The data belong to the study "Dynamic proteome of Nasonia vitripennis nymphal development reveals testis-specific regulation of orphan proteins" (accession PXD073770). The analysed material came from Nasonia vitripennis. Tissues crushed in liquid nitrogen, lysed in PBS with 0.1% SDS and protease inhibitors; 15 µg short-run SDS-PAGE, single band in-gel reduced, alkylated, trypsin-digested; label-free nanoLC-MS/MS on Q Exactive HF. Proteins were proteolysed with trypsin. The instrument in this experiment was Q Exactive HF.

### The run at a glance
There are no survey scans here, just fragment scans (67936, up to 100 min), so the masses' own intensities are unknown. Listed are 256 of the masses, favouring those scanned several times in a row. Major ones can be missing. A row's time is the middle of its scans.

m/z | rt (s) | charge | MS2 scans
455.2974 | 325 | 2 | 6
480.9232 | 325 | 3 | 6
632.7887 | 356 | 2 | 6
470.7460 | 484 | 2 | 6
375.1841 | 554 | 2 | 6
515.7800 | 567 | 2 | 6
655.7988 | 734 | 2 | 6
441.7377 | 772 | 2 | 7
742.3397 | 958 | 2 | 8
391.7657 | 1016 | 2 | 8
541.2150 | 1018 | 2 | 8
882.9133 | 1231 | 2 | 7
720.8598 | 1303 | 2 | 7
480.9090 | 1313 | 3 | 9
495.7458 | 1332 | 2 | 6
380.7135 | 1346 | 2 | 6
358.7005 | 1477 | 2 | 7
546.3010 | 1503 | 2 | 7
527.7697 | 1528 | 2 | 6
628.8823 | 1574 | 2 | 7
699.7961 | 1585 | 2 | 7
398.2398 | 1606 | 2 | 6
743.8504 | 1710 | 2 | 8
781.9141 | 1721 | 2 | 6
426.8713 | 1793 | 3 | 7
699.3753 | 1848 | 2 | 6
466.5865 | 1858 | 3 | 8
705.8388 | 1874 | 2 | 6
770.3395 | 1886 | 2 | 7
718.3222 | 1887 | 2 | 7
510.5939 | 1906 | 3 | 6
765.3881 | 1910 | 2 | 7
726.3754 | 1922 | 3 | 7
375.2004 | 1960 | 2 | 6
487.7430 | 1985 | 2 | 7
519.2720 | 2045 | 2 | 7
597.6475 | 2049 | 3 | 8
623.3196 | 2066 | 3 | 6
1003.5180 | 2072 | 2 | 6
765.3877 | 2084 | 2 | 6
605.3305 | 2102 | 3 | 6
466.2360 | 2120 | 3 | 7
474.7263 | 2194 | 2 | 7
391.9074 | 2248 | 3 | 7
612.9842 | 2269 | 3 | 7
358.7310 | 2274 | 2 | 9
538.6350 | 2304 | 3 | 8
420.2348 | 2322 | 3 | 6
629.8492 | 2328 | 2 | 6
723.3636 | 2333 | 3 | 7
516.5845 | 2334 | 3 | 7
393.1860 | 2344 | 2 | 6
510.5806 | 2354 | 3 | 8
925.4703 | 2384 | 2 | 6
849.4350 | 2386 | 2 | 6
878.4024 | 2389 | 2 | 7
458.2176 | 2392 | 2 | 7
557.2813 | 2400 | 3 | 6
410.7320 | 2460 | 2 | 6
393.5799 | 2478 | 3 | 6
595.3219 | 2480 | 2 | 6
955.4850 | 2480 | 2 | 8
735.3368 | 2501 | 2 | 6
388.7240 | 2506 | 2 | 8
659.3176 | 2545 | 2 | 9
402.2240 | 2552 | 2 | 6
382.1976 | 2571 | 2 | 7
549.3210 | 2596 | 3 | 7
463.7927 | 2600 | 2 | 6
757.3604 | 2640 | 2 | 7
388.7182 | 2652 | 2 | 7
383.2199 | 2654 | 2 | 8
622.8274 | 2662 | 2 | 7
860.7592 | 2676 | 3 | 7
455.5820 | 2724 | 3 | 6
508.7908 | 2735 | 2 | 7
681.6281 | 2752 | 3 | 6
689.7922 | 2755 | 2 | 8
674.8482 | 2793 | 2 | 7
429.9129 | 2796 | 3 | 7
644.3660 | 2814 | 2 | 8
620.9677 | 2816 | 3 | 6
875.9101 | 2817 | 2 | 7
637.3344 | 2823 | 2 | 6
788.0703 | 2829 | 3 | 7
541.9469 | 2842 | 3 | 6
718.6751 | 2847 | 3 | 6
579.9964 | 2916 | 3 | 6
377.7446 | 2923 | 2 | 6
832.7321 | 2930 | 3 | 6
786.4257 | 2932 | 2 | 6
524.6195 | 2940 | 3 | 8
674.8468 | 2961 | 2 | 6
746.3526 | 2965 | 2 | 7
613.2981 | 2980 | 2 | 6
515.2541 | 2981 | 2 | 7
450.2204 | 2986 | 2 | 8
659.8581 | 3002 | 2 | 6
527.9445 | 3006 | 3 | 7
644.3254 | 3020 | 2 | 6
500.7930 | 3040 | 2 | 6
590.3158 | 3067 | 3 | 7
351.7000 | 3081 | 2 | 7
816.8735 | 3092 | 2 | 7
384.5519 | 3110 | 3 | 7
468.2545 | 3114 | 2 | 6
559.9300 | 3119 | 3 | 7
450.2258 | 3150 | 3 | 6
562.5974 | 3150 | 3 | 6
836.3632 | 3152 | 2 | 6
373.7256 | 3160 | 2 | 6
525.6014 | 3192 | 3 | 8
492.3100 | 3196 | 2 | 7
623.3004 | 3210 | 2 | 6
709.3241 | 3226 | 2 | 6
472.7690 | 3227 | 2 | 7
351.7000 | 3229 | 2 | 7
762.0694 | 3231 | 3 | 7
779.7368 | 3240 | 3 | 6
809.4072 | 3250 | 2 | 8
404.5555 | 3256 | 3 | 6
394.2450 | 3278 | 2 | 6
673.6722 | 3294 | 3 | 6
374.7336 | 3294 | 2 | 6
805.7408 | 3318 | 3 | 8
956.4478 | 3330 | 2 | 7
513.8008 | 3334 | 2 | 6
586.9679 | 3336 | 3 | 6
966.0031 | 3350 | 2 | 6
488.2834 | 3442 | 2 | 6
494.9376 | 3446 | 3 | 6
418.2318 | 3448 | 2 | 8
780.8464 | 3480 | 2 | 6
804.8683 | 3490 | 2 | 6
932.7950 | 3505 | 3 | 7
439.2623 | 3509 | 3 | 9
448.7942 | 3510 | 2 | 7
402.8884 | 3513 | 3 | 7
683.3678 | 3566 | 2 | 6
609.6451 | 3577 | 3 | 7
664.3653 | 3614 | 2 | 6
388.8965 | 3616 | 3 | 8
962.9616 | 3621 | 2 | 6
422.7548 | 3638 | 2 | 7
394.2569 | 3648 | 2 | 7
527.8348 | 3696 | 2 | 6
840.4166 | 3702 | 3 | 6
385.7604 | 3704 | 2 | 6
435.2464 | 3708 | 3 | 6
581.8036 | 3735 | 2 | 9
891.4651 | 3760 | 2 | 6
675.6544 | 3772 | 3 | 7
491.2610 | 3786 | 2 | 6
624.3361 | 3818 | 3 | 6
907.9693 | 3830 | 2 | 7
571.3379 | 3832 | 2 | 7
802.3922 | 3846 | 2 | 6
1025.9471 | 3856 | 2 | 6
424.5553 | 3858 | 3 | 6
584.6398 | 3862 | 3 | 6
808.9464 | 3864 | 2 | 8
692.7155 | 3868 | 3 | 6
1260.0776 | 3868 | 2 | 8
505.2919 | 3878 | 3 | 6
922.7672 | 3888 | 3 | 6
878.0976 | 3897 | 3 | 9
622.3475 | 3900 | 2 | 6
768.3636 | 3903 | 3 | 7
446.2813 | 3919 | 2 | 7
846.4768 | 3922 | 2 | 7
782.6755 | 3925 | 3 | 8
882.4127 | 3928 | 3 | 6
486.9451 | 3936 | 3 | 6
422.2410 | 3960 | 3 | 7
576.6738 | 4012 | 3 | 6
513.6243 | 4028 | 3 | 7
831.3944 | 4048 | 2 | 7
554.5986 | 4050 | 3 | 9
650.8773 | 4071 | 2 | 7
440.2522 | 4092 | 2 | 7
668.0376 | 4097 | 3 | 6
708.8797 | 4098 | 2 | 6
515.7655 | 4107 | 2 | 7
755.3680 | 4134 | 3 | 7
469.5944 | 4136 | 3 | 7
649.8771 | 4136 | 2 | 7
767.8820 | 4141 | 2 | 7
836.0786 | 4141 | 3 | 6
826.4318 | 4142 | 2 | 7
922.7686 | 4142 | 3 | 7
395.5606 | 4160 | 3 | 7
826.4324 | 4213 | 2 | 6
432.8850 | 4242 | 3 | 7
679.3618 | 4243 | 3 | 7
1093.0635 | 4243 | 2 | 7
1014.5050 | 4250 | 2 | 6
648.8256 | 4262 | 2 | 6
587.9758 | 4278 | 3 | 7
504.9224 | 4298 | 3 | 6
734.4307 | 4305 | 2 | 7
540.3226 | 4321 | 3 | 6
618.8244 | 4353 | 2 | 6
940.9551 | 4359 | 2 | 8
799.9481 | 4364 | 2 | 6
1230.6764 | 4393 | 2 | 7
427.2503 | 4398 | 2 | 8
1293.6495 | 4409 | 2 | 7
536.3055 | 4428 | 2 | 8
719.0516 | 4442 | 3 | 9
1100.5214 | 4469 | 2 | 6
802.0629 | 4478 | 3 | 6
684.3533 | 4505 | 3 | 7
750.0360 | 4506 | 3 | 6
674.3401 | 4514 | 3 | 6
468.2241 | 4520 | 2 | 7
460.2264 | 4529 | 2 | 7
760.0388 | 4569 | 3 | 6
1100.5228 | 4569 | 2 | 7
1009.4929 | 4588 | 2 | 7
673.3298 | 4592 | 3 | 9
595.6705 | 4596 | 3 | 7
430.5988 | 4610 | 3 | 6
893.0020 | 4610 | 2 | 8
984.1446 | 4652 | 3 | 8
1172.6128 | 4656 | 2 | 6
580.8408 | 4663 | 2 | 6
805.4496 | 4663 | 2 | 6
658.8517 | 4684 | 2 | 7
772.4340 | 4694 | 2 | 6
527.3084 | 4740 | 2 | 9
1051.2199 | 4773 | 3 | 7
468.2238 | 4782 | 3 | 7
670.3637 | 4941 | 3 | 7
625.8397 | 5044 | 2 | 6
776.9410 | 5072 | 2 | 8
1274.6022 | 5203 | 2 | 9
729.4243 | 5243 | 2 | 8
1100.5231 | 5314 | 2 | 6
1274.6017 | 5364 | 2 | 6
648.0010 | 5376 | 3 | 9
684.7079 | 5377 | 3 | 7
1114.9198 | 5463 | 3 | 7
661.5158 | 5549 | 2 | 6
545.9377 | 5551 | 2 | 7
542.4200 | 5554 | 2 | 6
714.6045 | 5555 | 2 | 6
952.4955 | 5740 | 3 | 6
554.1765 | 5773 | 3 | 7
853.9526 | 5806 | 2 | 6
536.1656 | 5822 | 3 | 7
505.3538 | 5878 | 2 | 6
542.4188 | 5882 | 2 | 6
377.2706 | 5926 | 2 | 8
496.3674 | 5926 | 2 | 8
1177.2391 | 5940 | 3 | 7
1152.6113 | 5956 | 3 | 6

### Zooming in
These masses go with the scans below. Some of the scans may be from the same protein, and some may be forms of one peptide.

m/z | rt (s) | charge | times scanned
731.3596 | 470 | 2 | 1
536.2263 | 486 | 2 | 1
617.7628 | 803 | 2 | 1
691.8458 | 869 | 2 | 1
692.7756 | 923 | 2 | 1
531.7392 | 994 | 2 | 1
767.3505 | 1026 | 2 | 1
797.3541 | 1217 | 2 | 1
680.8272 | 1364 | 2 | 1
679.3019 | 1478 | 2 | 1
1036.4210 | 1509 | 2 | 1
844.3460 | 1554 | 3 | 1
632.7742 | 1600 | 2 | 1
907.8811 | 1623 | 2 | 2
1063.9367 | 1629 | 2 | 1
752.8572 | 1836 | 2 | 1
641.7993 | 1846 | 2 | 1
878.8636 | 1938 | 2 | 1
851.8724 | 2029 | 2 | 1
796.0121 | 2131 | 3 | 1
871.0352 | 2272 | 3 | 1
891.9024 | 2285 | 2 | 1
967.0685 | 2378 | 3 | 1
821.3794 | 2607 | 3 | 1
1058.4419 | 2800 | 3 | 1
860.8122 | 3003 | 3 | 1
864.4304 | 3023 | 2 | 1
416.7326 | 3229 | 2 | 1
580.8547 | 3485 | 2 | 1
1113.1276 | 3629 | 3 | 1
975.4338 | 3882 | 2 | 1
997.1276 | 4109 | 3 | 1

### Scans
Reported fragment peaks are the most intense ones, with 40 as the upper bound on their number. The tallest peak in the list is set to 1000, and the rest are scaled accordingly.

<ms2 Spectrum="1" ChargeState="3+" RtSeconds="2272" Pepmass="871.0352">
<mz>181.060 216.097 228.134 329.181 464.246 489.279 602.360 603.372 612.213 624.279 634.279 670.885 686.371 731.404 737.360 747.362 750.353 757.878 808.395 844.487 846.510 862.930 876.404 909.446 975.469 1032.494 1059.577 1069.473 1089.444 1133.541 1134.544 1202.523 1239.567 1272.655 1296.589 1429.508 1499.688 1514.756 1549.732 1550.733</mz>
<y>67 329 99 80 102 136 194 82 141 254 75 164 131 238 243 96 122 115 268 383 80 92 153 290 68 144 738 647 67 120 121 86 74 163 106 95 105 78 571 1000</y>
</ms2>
Fragment ions: 1069.473 y9; 909.446 y8; 808.395 y7; 624.279 y5; 737.360 y6; 612.213 b5; 1296.589 y12; 464.246 y4; 228.134 internal-GGI; 1429.508 b14; 1239.567 y11
Peptide matches:
1. ADHQC(+57.02)PTGSSC(+57.02)NGGIC(+57.02)TALC(+57.02)TSTR, 90%

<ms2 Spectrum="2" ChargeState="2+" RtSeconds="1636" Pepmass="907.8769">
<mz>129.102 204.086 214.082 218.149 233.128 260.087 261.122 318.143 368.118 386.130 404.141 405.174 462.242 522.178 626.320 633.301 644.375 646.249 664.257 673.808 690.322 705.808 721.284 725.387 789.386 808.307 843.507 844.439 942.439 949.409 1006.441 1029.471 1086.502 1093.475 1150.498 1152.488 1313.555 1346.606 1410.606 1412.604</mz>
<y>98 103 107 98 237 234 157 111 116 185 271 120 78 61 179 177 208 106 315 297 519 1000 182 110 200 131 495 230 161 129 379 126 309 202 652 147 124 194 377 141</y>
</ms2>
Fragment ions: 705.808 y15(2+); 1150.498 y13; 690.322 y8; 1006.441 y11; 1410.606 y15; 664.257 b7; 1086.502 y13-CH4SO; 673.808 y15-CH4SO(2+); 404.141 b5; 233.128 internal-PY-CO; 260.087 internal-SGD; 1093.475 y12; 789.386 y9; 1346.606 y15-CH4SO; 386.130 b5-H2O; 721.284 b8; 626.320 y8-CH4SO; 633.301 y7; 942.439 y11-CH4SO; 261.122 internal-PY; 808.307 b9; 949.409 y10; 1029.471 y12-CH4SO; 1313.555 y14; 405.174 internal-PYGS; 318.143 internal-PYG; 725.387 y9-CH4SO; 214.082 b3-H2O; 646.249 b7-H2O; 129.102 y1-H2O; 218.149 y2; 462.242 y4
Peptide matches:
1. GSSGDPYGSGC(+57.02)VGGGGPM(+15.99)AK via the M+1 peak, 98%

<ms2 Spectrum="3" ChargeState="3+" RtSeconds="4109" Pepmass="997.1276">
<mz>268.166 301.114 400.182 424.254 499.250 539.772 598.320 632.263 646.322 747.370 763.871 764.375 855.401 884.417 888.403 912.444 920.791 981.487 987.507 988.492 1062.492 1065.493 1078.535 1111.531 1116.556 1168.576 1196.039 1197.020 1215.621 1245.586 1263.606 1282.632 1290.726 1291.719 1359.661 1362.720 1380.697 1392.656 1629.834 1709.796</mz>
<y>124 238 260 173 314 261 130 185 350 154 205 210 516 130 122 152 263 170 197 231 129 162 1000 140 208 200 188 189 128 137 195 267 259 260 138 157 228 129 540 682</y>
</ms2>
Fragment ions: 1078.535 y9; 1709.796 y15; 855.401 y15(2+); 646.322 y5; 499.250 b5; 539.772 y9(2+); 400.182 internal-VDGQ; 301.114 internal-DGQ; 1263.606 y11; 1196.039 y20(2+); 632.263 internal-PGYEGQ; 981.487 y8; 1065.493 y18(2+); 747.370 y6; 598.320 b6; 1392.656 y12; 268.166 internal-LPG
Peptide matches:
1. VVDGQVTC(+57.02)FC(+57.02)LPGYEGQPPHTPC(+57.02)ELK via the M+1 peak, 90%

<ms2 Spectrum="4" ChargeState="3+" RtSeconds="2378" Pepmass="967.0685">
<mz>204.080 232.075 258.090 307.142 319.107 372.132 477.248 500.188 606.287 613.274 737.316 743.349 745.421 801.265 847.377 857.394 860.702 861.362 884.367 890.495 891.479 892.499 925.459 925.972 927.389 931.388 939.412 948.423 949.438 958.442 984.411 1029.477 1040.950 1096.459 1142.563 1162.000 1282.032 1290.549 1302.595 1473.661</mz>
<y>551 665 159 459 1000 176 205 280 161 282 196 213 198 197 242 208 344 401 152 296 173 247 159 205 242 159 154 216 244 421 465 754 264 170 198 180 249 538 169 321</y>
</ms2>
Fragment ions: 319.107 b3; 1029.477 y9; 232.075 b2; 204.080 a2; 1290.549 y22(2+); 984.411 y17(2+); 307.142 y2; 958.442 y8; 860.702 y22(3+); 1473.661 y13; 613.274 internal-PC(+57.02)NQI; 1040.950 y18(2+); 1282.032 y22-NH3(2+); 927.389 y16(2+); 847.377 y15(2+); 743.349 y6; 857.394 y7; 477.248 y4; 1142.563 y10; 801.265 b7-NH3; 1162.000 y20(2+); 372.132 internal-PC(+57.02)N; 1096.459 y19-NH3(2+); 1302.595 y11; 606.287 y5; 258.090 internal-PC(+57.02); 931.388 b8
Peptide matches:
1. C(+57.02)ASPC(+57.02)NQINC(+57.02)GYGNC(+57.02)IATNHEAVC(+57.02)K via the M+1 peak, 99%

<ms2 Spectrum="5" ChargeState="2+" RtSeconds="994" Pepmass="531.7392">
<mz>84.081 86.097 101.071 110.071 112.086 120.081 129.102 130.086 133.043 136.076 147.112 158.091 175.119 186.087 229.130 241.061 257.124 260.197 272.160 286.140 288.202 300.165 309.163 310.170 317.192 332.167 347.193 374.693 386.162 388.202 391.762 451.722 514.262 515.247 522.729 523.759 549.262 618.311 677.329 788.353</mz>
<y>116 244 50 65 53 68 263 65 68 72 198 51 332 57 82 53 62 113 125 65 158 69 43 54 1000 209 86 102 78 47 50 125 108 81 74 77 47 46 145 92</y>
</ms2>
Fragment ions: 129.102 y1-H2O; 86.097 imm. L/I; 147.112 y1; 677.329 y6; 451.722 y8(2+); 84.081 imm. K-NH3; 260.197 y2; 788.353 y7-NH3; 522.729 precursor-H2O(2+); 133.043 a1; 130.086 y1-NH3; 257.124 internal-QGA; 101.071 imm. Q; 549.262 y4
Peptide matches:
1. C(+57.02)PQGAEC(+57.02)IK, 99%

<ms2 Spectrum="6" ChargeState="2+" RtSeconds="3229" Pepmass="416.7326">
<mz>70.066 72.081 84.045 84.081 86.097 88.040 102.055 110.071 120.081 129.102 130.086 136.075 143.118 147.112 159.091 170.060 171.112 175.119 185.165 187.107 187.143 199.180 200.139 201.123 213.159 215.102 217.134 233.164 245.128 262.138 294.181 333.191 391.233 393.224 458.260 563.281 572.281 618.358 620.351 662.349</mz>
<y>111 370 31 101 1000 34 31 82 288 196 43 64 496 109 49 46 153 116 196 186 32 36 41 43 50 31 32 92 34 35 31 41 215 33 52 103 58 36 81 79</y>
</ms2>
Fragment ions: 86.097 imm. L/I; 143.118 a2; 72.081 imm. V; 120.081 imm. F; 391.233 y3; 185.165 internal-LV-CO; 129.102 y1-H2O; 171.112 b2; 70.066 imm. P; 147.112 y1; 563.281 y5; 84.081 imm. K-NH3; 662.349 y6; 213.159 internal-LV; 130.086 y1-NH3; 88.040 imm. D; 245.128 internal-PF; 217.134 internal-PF-CO; 294.181 y2
Peptide matches:
1. GLVGDPFK, 99%

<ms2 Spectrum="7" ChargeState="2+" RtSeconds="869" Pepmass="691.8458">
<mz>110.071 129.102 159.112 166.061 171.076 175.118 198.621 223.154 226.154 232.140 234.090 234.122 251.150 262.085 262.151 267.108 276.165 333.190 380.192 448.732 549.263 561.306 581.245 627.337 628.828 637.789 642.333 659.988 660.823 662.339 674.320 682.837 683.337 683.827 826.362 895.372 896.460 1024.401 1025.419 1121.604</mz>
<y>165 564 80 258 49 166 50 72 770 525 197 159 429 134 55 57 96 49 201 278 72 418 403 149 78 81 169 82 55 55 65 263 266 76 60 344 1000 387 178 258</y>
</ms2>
Fragment ions: 896.460 y8; 226.154 internal-PK; 232.140 y2; 251.150 internal-HI; 561.306 y10(2+); 448.732 y8(2+); 683.337 precursor-NH3(2+); 682.837 precursor-H2O(2+); 1121.604 y10; 234.090 a2; 175.118 y1; 110.071 imm. H; 262.085 b2; 549.263 y5; 223.154 internal-HI-CO; 662.339 y6
Peptide matches:
1. C(+57.02)TPKPHITTDGR, 99%

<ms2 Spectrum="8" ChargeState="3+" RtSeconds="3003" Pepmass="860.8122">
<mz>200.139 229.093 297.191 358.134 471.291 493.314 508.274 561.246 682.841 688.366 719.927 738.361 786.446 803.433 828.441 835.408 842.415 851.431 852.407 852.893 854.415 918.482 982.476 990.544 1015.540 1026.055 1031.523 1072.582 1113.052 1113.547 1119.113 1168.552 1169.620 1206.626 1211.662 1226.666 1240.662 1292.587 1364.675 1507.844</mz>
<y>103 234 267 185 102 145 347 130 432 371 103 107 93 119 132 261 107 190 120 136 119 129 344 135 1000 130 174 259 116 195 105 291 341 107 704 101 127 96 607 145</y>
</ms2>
Fragment ions: 1015.540 y10; 1211.662 y12; 508.274 y10(2+); 1169.620 b11; 297.191 internal-PAK; 1072.582 b10; 493.314 internal-PAKPV; 1507.844 y15; 990.544 y20(2+); 1026.055 y21(2+); 918.482 y9; 1240.662 b12; 803.433 y8-H2O; 1119.113 y22(2+); 200.139 internal-AK; 786.446 b7
Peptide matches:
1. KITWASVASQPAKPVPPLSSTQGTK via the M+1 peak, 90%

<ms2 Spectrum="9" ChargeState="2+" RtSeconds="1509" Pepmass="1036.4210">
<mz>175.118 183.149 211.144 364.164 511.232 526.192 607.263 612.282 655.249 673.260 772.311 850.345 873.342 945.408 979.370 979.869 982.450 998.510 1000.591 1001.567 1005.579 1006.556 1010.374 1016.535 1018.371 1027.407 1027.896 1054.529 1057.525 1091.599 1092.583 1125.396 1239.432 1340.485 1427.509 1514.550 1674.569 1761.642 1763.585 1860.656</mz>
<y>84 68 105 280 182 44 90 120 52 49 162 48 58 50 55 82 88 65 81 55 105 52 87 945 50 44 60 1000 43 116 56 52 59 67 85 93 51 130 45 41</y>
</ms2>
Fragment ions: 1761.642 y15; 211.144 b2; 1514.550 y13; 607.263 y5; 1010.374 y8; 1427.509 y12; 175.118 y1; 979.869 y17(2+) M+1; 183.149 a2; 1340.485 y11; 1239.432 y10; 979.370 y17(2+); 1125.396 y9; 1674.569 y14; 850.345 y7; 1027.407 precursor-NH3(2+); 1860.656 y16
Peptide matches:
1. LPVSC(+57.02)SSTNDC(+57.02)NEGNTC(+57.02)R via the M+1 peak, 99%

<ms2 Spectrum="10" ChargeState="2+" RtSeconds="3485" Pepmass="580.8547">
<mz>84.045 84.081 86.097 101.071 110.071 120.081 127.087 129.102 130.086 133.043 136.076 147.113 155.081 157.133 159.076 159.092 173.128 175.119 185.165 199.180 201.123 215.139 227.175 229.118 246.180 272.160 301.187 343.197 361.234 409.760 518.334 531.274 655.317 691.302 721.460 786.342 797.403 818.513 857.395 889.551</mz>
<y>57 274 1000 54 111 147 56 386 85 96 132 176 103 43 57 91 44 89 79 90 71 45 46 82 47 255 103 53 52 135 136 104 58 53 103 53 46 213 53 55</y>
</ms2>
Fragment ions: 86.097 imm. L/I; 129.102 y1-H2O; 84.081 imm. K-NH3; 272.160 b3; 818.513 y8; 147.113 y1; 518.334 internal-PPPII; 409.760 y8(2+); 155.081 internal-PG; 721.460 y7; 301.187 y3; 199.180 internal-II-CO; 130.086 y1-NH3; 159.076 b2; 127.087 internal-PG-CO; 889.551 y9; 343.197 b4; 361.234 y7(2+); 227.175 internal-II
Peptide matches:
1. TGIAPPPIIPGK, 99%

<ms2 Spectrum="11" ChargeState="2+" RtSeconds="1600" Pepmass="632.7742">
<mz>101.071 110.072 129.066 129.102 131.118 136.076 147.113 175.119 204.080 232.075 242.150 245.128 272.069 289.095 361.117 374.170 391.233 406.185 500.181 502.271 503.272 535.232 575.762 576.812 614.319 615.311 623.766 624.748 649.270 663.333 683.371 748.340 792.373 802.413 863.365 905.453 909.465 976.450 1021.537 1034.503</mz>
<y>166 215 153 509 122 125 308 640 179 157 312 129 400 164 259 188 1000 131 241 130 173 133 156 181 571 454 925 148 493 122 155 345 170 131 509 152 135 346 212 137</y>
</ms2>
Fragment ions: 623.766 precursor-H2O(2+); 175.119 y1; 863.365 y7; 649.270 y5; 272.069 b2-NH3; 976.450 y8; 748.340 y6; 361.117 internal-EC(+57.02)A; 500.181 b4-NH3; 204.080 internal-C(+57.02)A-CO; 101.071 a1; 289.095 b2; 232.075 internal-C(+57.02)A; 535.232 y4; 406.185 y3
Peptide matches:
1. QC(+57.02)LDVNEC(+57.02)AR, 99%

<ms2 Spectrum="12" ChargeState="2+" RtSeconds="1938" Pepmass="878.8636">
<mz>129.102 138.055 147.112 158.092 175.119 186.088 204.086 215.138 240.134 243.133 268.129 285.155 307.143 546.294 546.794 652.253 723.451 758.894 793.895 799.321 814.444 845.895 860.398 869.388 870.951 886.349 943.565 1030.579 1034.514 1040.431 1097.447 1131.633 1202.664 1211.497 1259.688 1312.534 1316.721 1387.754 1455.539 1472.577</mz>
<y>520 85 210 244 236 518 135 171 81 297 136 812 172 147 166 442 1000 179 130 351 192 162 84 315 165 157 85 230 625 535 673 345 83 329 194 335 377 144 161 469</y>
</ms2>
Fragment ions: 285.155 b3; 1097.447 y10; 1040.431 y9; 129.102 y1-H2O; 186.088 b2; 1472.577 y13; 652.253 y5; 799.321 y6; 1312.534 y12; 1211.497 y11; 158.092 a2; 147.112 y1; 307.143 y2; 1455.539 y13-NH3; 886.349 y7; 268.129 b3-NH3
Peptide matches:
1. NAVC(+57.02)TNGPGSFGC(+57.02)QC(+57.02)K, 99%

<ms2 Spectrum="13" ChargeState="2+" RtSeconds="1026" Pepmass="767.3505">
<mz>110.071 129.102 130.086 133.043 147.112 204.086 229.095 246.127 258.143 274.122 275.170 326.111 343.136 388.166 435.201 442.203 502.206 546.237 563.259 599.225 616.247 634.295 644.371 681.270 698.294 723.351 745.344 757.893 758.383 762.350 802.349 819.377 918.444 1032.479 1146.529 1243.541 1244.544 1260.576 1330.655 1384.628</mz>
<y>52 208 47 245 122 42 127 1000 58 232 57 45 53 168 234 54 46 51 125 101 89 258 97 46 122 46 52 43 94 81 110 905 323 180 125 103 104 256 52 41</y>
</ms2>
Fragment ions: 246.127 a2; 819.377 y7; 918.444 y8; 634.295 y5; 1260.576 y11; 133.043 a1; 435.201 y3; 274.122 b2; 129.102 y1-H2O; 1032.479 y9; 388.166 b3; 1146.529 y10; 563.259 y4; 147.112 y1; 698.294 b6-NH3; 802.349 y7-NH3; 1244.544 y11-NH3 M+1; 1243.541 y11-NH3; 599.225 b5-NH3; 616.247 b5; 762.350 y6; 258.143 y2-NH3; 275.170 y2; 442.203 internal-NNNV; 343.136 internal-NNN; 546.237 y4-NH3; 130.086 y1-NH3; 502.206 b4
Peptide matches:
1. C(+57.02)INNNVGQAQC(+57.02)QK, 99%

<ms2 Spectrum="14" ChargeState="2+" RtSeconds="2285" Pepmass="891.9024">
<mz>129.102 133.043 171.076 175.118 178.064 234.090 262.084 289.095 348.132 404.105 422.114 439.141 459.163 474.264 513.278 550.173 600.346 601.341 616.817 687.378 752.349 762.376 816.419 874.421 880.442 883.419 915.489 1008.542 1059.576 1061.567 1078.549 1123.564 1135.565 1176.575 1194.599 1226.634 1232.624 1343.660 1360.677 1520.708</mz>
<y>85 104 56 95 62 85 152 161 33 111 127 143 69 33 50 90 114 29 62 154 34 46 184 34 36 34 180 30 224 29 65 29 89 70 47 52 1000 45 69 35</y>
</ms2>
Fragment ions: 1232.624 y11; 816.419 y7; 915.489 y8; 289.095 internal-C(+57.02)Q; 687.378 y6; 262.084 b2; 422.114 b3; 600.346 y5; 404.105 b3-H2O; 133.043 a1; 175.118 y1; 550.173 b4; 1135.565 y10; 234.090 a2; 1360.677 y12; 1078.549 y9; 616.817 y11(2+); 1343.660 y12-NH3; 1520.708 y13; 752.349 y13-NH3(2+)
Peptide matches:
1. C(+57.02)TC(+57.02)QPGYVESPNTIR via the M+1 peak, 99%

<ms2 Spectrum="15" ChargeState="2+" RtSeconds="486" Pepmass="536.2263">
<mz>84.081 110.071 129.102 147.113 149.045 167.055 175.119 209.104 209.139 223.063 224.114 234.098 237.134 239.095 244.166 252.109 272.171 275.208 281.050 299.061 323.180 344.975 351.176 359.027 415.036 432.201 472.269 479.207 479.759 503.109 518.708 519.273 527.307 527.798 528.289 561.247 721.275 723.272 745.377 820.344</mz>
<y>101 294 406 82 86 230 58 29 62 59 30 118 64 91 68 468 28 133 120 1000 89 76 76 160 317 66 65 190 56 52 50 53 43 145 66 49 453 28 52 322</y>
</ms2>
Fragment ions: 252.109 b3; 721.275 y5; 820.344 y6; 110.071 imm. H; 479.207 y7(2+); 234.098 b3-H2O; 323.180 a4; 351.176 b4; 432.201 y3; 175.119 y1; 561.247 y4; 224.114 a3; 272.171 y2
Peptide matches:
1. GGHVC(+57.02)EC(+57.02)PR, 99%

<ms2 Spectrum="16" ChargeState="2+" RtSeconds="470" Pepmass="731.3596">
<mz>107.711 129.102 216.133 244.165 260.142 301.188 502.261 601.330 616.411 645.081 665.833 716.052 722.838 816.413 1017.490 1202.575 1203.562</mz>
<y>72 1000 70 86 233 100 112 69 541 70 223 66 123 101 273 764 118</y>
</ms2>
Fragment ions: 129.102 y1-H2O; 1202.575 y12; 1017.490 y10; 260.142 b2; 665.833 y13(2+); 722.838 precursor-NH3(2+); 502.261 y5; 816.413 y8; 301.188 y3; 244.165 y2; 601.330 y6
Peptide matches:
1. MKGQSNSQVSNGPK, 99%

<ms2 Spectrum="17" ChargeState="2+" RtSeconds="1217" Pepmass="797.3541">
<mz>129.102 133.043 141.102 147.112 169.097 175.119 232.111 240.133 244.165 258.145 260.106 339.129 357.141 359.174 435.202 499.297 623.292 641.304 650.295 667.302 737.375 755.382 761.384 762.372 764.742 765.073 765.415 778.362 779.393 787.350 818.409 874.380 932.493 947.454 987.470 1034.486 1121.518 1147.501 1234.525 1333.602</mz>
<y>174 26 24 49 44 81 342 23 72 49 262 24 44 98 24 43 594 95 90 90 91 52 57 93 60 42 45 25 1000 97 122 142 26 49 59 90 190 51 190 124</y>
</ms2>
Fragment ions: 232.111 a2; 260.106 b2; 1234.525 y10; 129.102 y1-H2O; 874.380 y7; 1333.602 y11; 359.174 b3; 787.350 y6; 667.302 y11(2+); 650.295 y5; 987.470 y8; 1147.501 y9; 147.112 y1; 258.145 y2-NH3; 133.043 a1; 435.202 y3
Peptide matches:
1. C(+57.02)VVSC(+57.02)ISHSQC(+57.02)QK via the M+1 peak, 99%

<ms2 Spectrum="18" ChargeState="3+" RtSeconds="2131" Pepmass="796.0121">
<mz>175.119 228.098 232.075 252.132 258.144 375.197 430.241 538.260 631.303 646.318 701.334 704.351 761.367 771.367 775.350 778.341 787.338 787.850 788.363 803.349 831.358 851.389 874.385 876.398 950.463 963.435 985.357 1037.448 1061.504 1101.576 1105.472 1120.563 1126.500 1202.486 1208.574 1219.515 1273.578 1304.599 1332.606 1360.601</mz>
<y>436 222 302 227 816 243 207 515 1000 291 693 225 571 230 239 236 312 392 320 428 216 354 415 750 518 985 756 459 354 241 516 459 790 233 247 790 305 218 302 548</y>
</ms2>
Fragment ions: 631.303 y6; 985.357 b8; 701.334 y14(2+); 1037.448 y10; 803.349 y8; 874.385 y9; 252.132 internal-PPG; 1304.599 y13
Peptide matches:
1. NHVANC(+57.02)EC(+57.02)PPGLYAGDPNDASK, 90%

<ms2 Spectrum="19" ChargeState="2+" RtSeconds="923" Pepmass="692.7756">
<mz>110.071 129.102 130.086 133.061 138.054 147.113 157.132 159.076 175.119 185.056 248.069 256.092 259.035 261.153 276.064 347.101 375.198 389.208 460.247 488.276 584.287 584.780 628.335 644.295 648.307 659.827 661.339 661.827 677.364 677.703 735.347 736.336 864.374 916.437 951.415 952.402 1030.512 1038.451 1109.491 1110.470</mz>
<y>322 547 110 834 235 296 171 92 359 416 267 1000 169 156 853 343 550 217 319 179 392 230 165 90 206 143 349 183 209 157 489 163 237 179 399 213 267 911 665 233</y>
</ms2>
Fragment ions: 1038.451 y9; 276.064 b2; 1109.491 y10; 375.198 y3; 129.102 y1-H2O; 735.347 y6; 951.415 y8; 347.101 b3; 147.113 y1; 248.069 a2; 864.374 y7; 648.307 y5; 488.276 y4; 261.153 y2; 130.086 y1-NH3; 159.076 internal-AS
Peptide matches:
1. DC(+57.02)ASSESC(+57.02)INNK, 99%

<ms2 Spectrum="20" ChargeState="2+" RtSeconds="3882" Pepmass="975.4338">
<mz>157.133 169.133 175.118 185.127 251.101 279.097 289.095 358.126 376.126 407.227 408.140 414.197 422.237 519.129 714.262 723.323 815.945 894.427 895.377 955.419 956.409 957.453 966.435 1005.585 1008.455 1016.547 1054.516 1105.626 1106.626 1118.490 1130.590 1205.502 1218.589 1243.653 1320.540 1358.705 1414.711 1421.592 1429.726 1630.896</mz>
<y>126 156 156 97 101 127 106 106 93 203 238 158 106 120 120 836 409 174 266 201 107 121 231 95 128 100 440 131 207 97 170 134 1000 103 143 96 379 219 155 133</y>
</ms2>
Fragment ions: 1218.589 y11; 723.323 y6; 1414.711 y13; 895.377 y8; 966.435 precursor-H2O(2+); 175.118 y1; 1008.455 y9; 714.262 b6-H2O; 519.129 b4-NH3; 289.095 b2; 376.126 b3
Peptide matches:
1. QC(+57.02)SC(+57.02)PVPLIGDPAYGC(+57.02)R, 99%

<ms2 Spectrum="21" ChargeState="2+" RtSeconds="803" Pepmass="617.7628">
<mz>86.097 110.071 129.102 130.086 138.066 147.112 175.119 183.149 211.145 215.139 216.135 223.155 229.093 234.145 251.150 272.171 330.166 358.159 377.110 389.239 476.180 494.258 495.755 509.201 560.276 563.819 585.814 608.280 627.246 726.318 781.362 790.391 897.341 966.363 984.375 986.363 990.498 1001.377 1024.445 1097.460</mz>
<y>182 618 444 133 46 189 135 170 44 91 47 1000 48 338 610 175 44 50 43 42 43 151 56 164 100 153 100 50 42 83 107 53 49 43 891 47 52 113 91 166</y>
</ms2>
Fragment ions: 223.155 a2; 984.375 y8; 110.071 imm. H; 251.150 b2; 129.102 y1-H2O; 234.145 y2; 147.112 y1; 86.097 imm. L/I; 1097.460 y9; 509.201 y4; 130.086 y1-NH3; 1001.377 b8; 726.318 b6; 897.341 y7; 216.135 y2-H2O; 377.110 internal-SC(+57.02)E; 476.180 internal-SC(+57.02)EV; 966.363 y8-H2O
Peptide matches:
1. HISC(+57.02)EVC(+57.02)DSK, 99%

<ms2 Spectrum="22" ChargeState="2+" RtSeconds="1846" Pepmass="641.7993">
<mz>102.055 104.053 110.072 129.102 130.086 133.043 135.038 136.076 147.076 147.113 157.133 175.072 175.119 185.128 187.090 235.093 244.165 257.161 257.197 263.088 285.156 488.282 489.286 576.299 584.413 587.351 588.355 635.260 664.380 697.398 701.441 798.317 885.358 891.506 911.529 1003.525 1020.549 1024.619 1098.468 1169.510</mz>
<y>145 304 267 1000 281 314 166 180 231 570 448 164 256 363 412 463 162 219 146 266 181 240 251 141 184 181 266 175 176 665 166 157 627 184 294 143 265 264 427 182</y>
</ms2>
Fragment ions: 129.102 y1-H2O; 885.358 y7; 147.113 y1; 157.133 a2; 1098.468 y10; 185.128 b2; 133.043 imm. C(cam); 130.086 y1-NH3; 1169.510 y11; 285.156 internal-AGGV; 136.076 imm. Y; 635.260 y5; 244.165 y2
Peptide matches:
1. IAGGVSYC(+57.02)AC(+57.02)PK, 99%

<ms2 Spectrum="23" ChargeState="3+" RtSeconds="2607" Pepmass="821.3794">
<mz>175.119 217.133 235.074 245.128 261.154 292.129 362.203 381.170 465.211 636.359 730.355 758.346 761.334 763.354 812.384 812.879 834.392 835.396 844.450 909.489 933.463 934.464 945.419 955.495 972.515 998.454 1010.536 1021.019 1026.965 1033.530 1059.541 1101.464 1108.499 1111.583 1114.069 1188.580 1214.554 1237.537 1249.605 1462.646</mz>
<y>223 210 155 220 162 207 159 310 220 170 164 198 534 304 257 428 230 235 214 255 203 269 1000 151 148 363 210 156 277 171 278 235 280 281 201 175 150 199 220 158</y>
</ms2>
Fragment ions: 945.419 y9; 761.334 y7; 998.454 y19(2+); 381.170 y7(2+); 1108.499 y21(2+); 1026.965 y20(2+); 175.119 y1; 245.128 b2; 465.211 b4; 217.133 a2; 758.346 b14(2+); 730.355 b7; 955.495 b9
Peptide matches:
1. FPYGPPAPKPSTC(+57.02)DPSPC(+57.02)GANSR via the M+2 peak, 90%

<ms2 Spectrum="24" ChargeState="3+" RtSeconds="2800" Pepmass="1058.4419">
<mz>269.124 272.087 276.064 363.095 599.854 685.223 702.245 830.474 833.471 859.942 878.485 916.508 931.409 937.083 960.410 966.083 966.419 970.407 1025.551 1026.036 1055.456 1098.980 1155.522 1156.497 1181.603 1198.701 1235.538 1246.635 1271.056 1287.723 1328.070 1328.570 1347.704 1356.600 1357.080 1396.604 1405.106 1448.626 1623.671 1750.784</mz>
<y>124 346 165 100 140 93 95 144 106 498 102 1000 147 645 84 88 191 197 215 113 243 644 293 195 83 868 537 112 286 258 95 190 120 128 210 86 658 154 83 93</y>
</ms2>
Fragment ions: 1405.106 y25(2+); 1098.980 y19(2+); 1235.538 y21(2+); 1155.522 y20(2+); 1271.056 y22(2+); 1055.456 y18(2+); 970.407 y16(2+); 966.419 y26(3+) M+1; 1328.570 y23(2+) M+1; 276.064 b2; 1448.626 y26(2+); 1356.600 y24(2+); 269.124 internal-PGN; 363.095 b3; 702.245 b7; 1328.070 y23(2+); 685.223 b7-NH3; 966.083 y26(3+); 1396.604 y25-NH3(2+); 1623.671 y14
Peptide matches:
1. DC(+57.02)SPGNAC(+57.02)ISGIC(+57.02)RPVC(+57.02)SSNSNC(+57.02)LSNER via the M+2 peak, 90%

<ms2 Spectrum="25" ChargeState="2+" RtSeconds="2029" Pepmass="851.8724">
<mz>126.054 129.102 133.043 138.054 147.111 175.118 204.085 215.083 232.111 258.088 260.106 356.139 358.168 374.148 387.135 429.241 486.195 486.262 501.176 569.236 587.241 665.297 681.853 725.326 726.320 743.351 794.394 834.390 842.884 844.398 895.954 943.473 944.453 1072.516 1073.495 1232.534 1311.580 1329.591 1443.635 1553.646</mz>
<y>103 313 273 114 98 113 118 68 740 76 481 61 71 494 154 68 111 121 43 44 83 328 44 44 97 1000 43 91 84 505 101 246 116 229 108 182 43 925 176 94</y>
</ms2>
Fragment ions: 743.351 y7; 1329.591 y12; 232.111 a2; 844.398 y8; 374.148 b3; 260.106 b2; 665.297 y12(2+); 129.102 y1-H2O; 133.043 a1; 943.473 y9; 1072.516 y10; 1232.534 y11; 1443.635 y13; 387.135 internal-PC(+57.02)E; 486.262 y5; 147.111 y1; 726.320 y7-NH3; 258.088 internal-PC(+57.02); 429.241 y4; 356.139 b3-H2O; 1311.580 y12-H2O; 501.176 internal-NPC(+57.02)E
Peptide matches:
1. C(+57.02)VNPC(+57.02)EVTPC(+57.02)GPNAK, 99%

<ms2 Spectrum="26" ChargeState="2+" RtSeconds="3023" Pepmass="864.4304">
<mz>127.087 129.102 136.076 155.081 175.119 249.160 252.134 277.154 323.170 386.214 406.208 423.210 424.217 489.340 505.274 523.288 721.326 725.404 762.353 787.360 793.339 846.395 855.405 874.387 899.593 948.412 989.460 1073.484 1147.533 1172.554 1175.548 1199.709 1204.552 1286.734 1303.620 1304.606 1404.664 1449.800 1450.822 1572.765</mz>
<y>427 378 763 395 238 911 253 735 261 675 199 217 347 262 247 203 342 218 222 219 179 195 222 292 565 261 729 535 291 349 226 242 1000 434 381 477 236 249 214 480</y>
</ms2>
Fragment ions: 1204.552 y11; 989.460 y8; 1073.484 y9-NH3; 1572.765 y15; 127.087 a2; 155.081 b2; 1303.620 y12; 424.217 b5; 1147.533 y10; 323.170 b4; 252.134 b3; 505.274 b6-H2O; 175.119 y1; 1404.664 y13; 855.405 precursor-NH3(2+); 523.288 b6; 406.208 b5-H2O; 793.339 y6
Peptide matches:
1. GPPATVGGTPVGTC(+57.02)WNR via the M+1 peak, 90%

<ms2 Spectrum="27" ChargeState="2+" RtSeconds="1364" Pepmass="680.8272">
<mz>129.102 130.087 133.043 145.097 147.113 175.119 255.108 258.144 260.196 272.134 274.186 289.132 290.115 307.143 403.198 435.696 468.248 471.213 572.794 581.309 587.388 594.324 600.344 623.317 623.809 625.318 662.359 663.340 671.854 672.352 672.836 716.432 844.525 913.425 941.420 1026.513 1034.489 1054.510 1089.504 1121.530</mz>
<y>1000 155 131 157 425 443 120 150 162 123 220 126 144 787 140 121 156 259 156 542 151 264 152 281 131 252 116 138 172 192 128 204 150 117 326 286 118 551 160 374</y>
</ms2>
Fragment ions: 129.102 y1-H2O; 307.143 y2; 1054.510 b10; 147.113 y1; 941.420 b9; 1026.513 a10; 623.317 y11(2+); 471.213 b9(2+); 1089.504 y10; 130.087 y1-NH3; 290.115 y2-NH3; 403.198 y3-NH3; 133.043 imm. C(cam); 289.132 y2-H2O; 272.134 b2; 435.696 b8(2+); 255.108 b2-NH3; 913.425 a9
Peptide matches:
1. DRPAC(+57.02)GVNAIC(+57.02)K, 99%

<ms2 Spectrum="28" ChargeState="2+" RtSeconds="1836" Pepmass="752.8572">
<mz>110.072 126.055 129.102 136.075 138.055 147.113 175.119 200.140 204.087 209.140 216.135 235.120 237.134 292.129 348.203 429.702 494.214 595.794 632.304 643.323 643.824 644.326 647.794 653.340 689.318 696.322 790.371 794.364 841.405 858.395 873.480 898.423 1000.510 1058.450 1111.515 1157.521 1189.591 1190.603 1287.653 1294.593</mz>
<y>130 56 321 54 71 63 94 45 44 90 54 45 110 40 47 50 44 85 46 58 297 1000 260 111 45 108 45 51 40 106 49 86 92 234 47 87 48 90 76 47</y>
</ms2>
Fragment ions: 647.794 y11(2+); 1058.450 y9; 110.072 imm. H; 696.322 y12(2+); 858.395 b8-NH3; 175.119 y1; 1157.521 y10; 898.423 y8; 429.702 b8-NH3(2+); 1294.593 y11; 348.203 b3; 841.405 y7
Peptide matches:
1. LPHVC(+57.02)GPNTPC(+57.02)PR, 90%

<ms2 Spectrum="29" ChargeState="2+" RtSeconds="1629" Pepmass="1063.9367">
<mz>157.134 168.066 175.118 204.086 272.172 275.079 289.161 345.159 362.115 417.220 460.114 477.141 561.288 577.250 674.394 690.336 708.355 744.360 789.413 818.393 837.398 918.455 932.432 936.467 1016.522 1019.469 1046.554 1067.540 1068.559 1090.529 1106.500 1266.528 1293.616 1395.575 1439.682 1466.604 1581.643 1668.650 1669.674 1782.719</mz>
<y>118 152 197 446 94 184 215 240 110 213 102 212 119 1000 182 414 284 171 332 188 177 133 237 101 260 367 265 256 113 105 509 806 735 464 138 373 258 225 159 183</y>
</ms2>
Fragment ions: 577.250 y4; 1266.528 y10; 1106.500 y9; 1395.575 y11; 690.336 y5; 1466.604 y12; 1019.469 y8; 1581.643 y13; 345.159 b3; 932.432 y7; 289.161 y2; 417.220 y3; 477.141 internal-C(+57.02)NSD; 175.118 y1; 818.393 y6; 275.079 internal-C(+57.02)N; 1782.719 y15; 157.134 a2; 362.115 internal-C(+57.02)NS
Peptide matches:
1. AIC(+57.02)NSDAEC(+57.02)SSNQIC(+57.02)QNR, 99%

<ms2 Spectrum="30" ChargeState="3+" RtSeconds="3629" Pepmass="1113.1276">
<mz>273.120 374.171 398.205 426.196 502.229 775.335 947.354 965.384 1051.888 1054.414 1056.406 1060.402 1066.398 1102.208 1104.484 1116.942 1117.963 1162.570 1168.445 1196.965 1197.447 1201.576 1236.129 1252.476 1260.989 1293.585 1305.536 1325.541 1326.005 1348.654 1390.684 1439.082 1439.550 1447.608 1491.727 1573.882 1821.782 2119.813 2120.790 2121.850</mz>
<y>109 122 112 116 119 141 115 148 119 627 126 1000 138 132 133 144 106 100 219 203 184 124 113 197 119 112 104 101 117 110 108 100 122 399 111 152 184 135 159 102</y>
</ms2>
Fragment ions: 1060.402 y18(2+); 1054.414 y9; 1168.445 y10; 1196.965 y20(2+); 1252.476 y21-NH3(2+); 1116.942 y19(2+); 2119.813 y18; 1104.484 b10; 374.171 internal-PFE; 502.229 internal-PFEQ; 1051.888 y18-NH3(2+); 1260.989 y21(2+); 426.196 b5-NH3; 947.354 y16(2+); 273.120 internal-TGN; 1305.536 y11; 1325.541 y22(2+); 1439.082 y24-NH3(2+)
Peptide matches:
1. GLTGNPFEQC(+57.02)IPEGDQC(+57.02)QHNPC(+57.02)GFNSGC(+57.02)R via the M+1 peak, 85%
2. none of these, 15%

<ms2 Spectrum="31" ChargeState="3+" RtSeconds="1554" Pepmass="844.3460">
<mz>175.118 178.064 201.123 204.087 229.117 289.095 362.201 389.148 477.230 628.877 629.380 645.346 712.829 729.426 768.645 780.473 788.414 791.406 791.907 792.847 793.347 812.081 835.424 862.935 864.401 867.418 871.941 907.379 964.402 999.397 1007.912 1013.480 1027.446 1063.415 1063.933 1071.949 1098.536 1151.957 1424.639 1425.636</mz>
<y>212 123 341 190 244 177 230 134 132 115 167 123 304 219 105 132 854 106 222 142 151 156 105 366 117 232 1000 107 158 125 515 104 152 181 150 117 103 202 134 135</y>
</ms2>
Fragment ions: 1007.912 y17(2+); 201.123 a2; 712.829 y12(2+); 229.117 b2; 362.201 y3; 1151.957 y19(2+); 1063.415 y18-NH3(2+); 964.402 y16(2+); 1027.446 y8; 793.347 y13(2+) M+1; 792.847 y13(2+); 1425.636 y12 M+1; 1424.639 y12; 389.148 b3; 477.230 y4; 999.397 y17-NH3(2+); 1071.949 y18(2+); 864.401 y7; 907.379 y15(2+)
Peptide matches:
1. VEC(+57.02)QSNNDC(+57.02)PGDKYC(+57.02)NIDTNK, 99%

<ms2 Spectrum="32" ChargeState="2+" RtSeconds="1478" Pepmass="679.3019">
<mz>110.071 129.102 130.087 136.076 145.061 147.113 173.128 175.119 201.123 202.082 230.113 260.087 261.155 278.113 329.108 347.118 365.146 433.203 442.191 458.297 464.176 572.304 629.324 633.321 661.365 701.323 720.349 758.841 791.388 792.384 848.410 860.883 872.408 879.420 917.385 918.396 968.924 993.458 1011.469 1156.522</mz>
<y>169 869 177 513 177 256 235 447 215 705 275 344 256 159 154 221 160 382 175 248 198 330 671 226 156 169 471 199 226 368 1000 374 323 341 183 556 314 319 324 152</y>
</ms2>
Fragment ions: 848.410 y9; 129.102 y1-H2O; 136.076 imm. Y; 720.349 y7; 433.203 y4; 260.087 b3; 1011.469 y10; 993.458 y10-H2O; 147.113 y1; 261.155 y2; 791.388 y8; 633.321 y6; 347.118 b4; 130.087 y1-NH3; 145.061 b2; 329.108 b4-H2O
Peptide matches:
1. SGDSYGASSIGDNK, 90%

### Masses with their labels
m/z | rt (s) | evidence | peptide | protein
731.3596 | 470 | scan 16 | MKGQSNSQVSNGPK | YTH domain-containing protein (A0A7M7H629)
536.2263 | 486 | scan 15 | GGHVC(+57.02)EC(+57.02)PR | Dumpy (A0A7M7QVF9)
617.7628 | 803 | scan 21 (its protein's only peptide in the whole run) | HISC(+57.02)EVC(+57.02)DSK | Mitochondrial inner membrane protease ATP23 (A0A7M7H2E5) (rests on one peptide)
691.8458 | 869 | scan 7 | C(+57.02)TPKPHITTDGR | Dumpy (A0A7M7QVF9)
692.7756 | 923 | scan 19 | DC(+57.02)ASSESC(+57.02)INNK | Dumpy (A0A7M7QVF9)
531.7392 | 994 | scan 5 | C(+57.02)PQGAEC(+57.02)IK | Dumpy (A0A7M7QVF9)
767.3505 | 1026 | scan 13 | C(+57.02)INNNVGQAQC(+57.02)QK | Dumpy (A0A7M7QVF9)
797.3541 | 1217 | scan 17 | C(+57.02)VVSC(+57.02)ISHSQC(+57.02)QK via the M+1 peak | Dumpy (A0A7M7QVF9)
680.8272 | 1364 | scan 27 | DRPAC(+57.02)GVNAIC(+57.02)K | Dumpy (A0A7M7QVF9)
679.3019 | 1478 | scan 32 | SGDSYGASSIGDNK | YTH domain-containing protein (A0A7M7H629)
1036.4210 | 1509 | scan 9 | LPVSC(+57.02)SSTNDC(+57.02)NEGNTC(+57.02)R via the M+1 peak | Dumpy (A0A7M7QVF9)
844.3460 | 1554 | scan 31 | VEC(+57.02)QSNNDC(+57.02)PGDKYC(+57.02)NIDTNK | Dumpy (A0A7M7QVF9)
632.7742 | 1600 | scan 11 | QC(+57.02)LDVNEC(+57.02)AR | Dumpy (A0A7M7QVF9)
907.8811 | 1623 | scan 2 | GSSGDPYGSGC(+57.02)VGGGGPM(+15.99)AK via the M+1 peak | Dumpy (A0A7M7QVF9)
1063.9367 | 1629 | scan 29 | AIC(+57.02)NSDAEC(+57.02)SSNQIC(+57.02)QNR | Dumpy (A0A7M7QVF9)
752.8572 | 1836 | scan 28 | LPHVC(+57.02)GPNTPC(+57.02)PR | Dumpy (A0A7M7QVF9)
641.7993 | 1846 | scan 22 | IAGGVSYC(+57.02)AC(+57.02)PK | Dumpy (A0A7M7QVF9)
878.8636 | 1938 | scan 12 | NAVC(+57.02)TNGPGSFGC(+57.02)QC(+57.02)K | Dumpy (A0A7M7QVF9)
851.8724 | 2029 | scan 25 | C(+57.02)VNPC(+57.02)EVTPC(+57.02)GPNAK | Dumpy (A0A7M7QVF9)
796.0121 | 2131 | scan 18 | NHVANC(+57.02)EC(+57.02)PPGLYAGDPNDASK | Dumpy (A0A7M7QVF9)
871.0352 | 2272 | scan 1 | ADHQC(+57.02)PTGSSC(+57.02)NGGIC(+57.02)TALC(+57.02)TSTR | Dumpy (A0A7M7QVF9)
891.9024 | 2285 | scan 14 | C(+57.02)TC(+57.02)QPGYVESPNTIR via the M+1 peak | Dumpy (A0A7M7QVF9)
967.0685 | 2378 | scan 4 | C(+57.02)ASPC(+57.02)NQINC(+57.02)GYGNC(+57.02)IATNHEAVC(+57.02)K via the M+1 peak | Dumpy (A0A7M7QVF9)
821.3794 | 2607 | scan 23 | FPYGPPAPKPSTC(+57.02)DPSPC(+57.02)GANSR via the M+2 peak | Dumpy (A0A7M7QVF9)
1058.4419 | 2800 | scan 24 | DC(+57.02)SPGNAC(+57.02)ISGIC(+57.02)RPVC(+57.02)SSNSNC(+57.02)LSNER via the M+2 peak | Dumpy (A0A7M7QVF9)
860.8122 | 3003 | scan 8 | KITWASVASQPAKPVPPLSSTQGTK via the M+1 peak | YTH domain-containing protein (A0A7M7H629)
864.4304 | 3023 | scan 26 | GPPATVGGTPVGTC(+57.02)WNR via the M+1 peak | YTH domain-containing protein (A0A7M7H629)
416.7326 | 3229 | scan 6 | GLVGDPFK | Dumpy (A0A7M7QVF9)
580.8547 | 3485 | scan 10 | TGIAPPPIIPGK | YTH domain-containing protein (A0A7M7H629)
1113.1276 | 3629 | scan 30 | GLTGNPFEQC(+57.02)IPEGDQC(+57.02)QHNPC(+57.02)GFNSGC(+57.02)R via the M+1 peak | Dumpy (A0A7M7QVF9)
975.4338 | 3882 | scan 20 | QC(+57.02)SC(+57.02)PVPLIGDPAYGC(+57.02)R | Dumpy (A0A7M7QVF9)
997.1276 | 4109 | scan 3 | VVDGQVTC(+57.02)FC(+57.02)LPGYEGQPPHTPC(+57.02)ELK via the M+1 peak | Dumpy (A0A7M7QVF9)

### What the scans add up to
- Scans 1, 2, 3, 4, 5, 6, 7, 9, 11, 12, 13, 14, 15, 17, 18, 19, 20, 22, 23, 24, 25, 27, 28, 29, 30 and 31: 26 peptides of Dumpy (A0A7M7QVF9). These scans cover residues 199-214, 224-233, 389-401, 442-453, 507-527, 680-708, 1320-1341, 1558-1570, 1588-1599, 1845-1890, 1933-1940, 2074-2097, 2149-2161, 2455-2472, 2539-2553, 2592-2619, 2692-2708, 2754-2771, 3299-3353, 3378-3392, 3689-3700 and 3904-3926 of its 16196 residues.
- Scans 8, 10, 16, 26 and 32: 5 peptides of YTH domain-containing protein (A0A7M7H629). These scans cover residues 4-17, 153-166, 226-250, 253-264 and 319-335 of its 645 residues.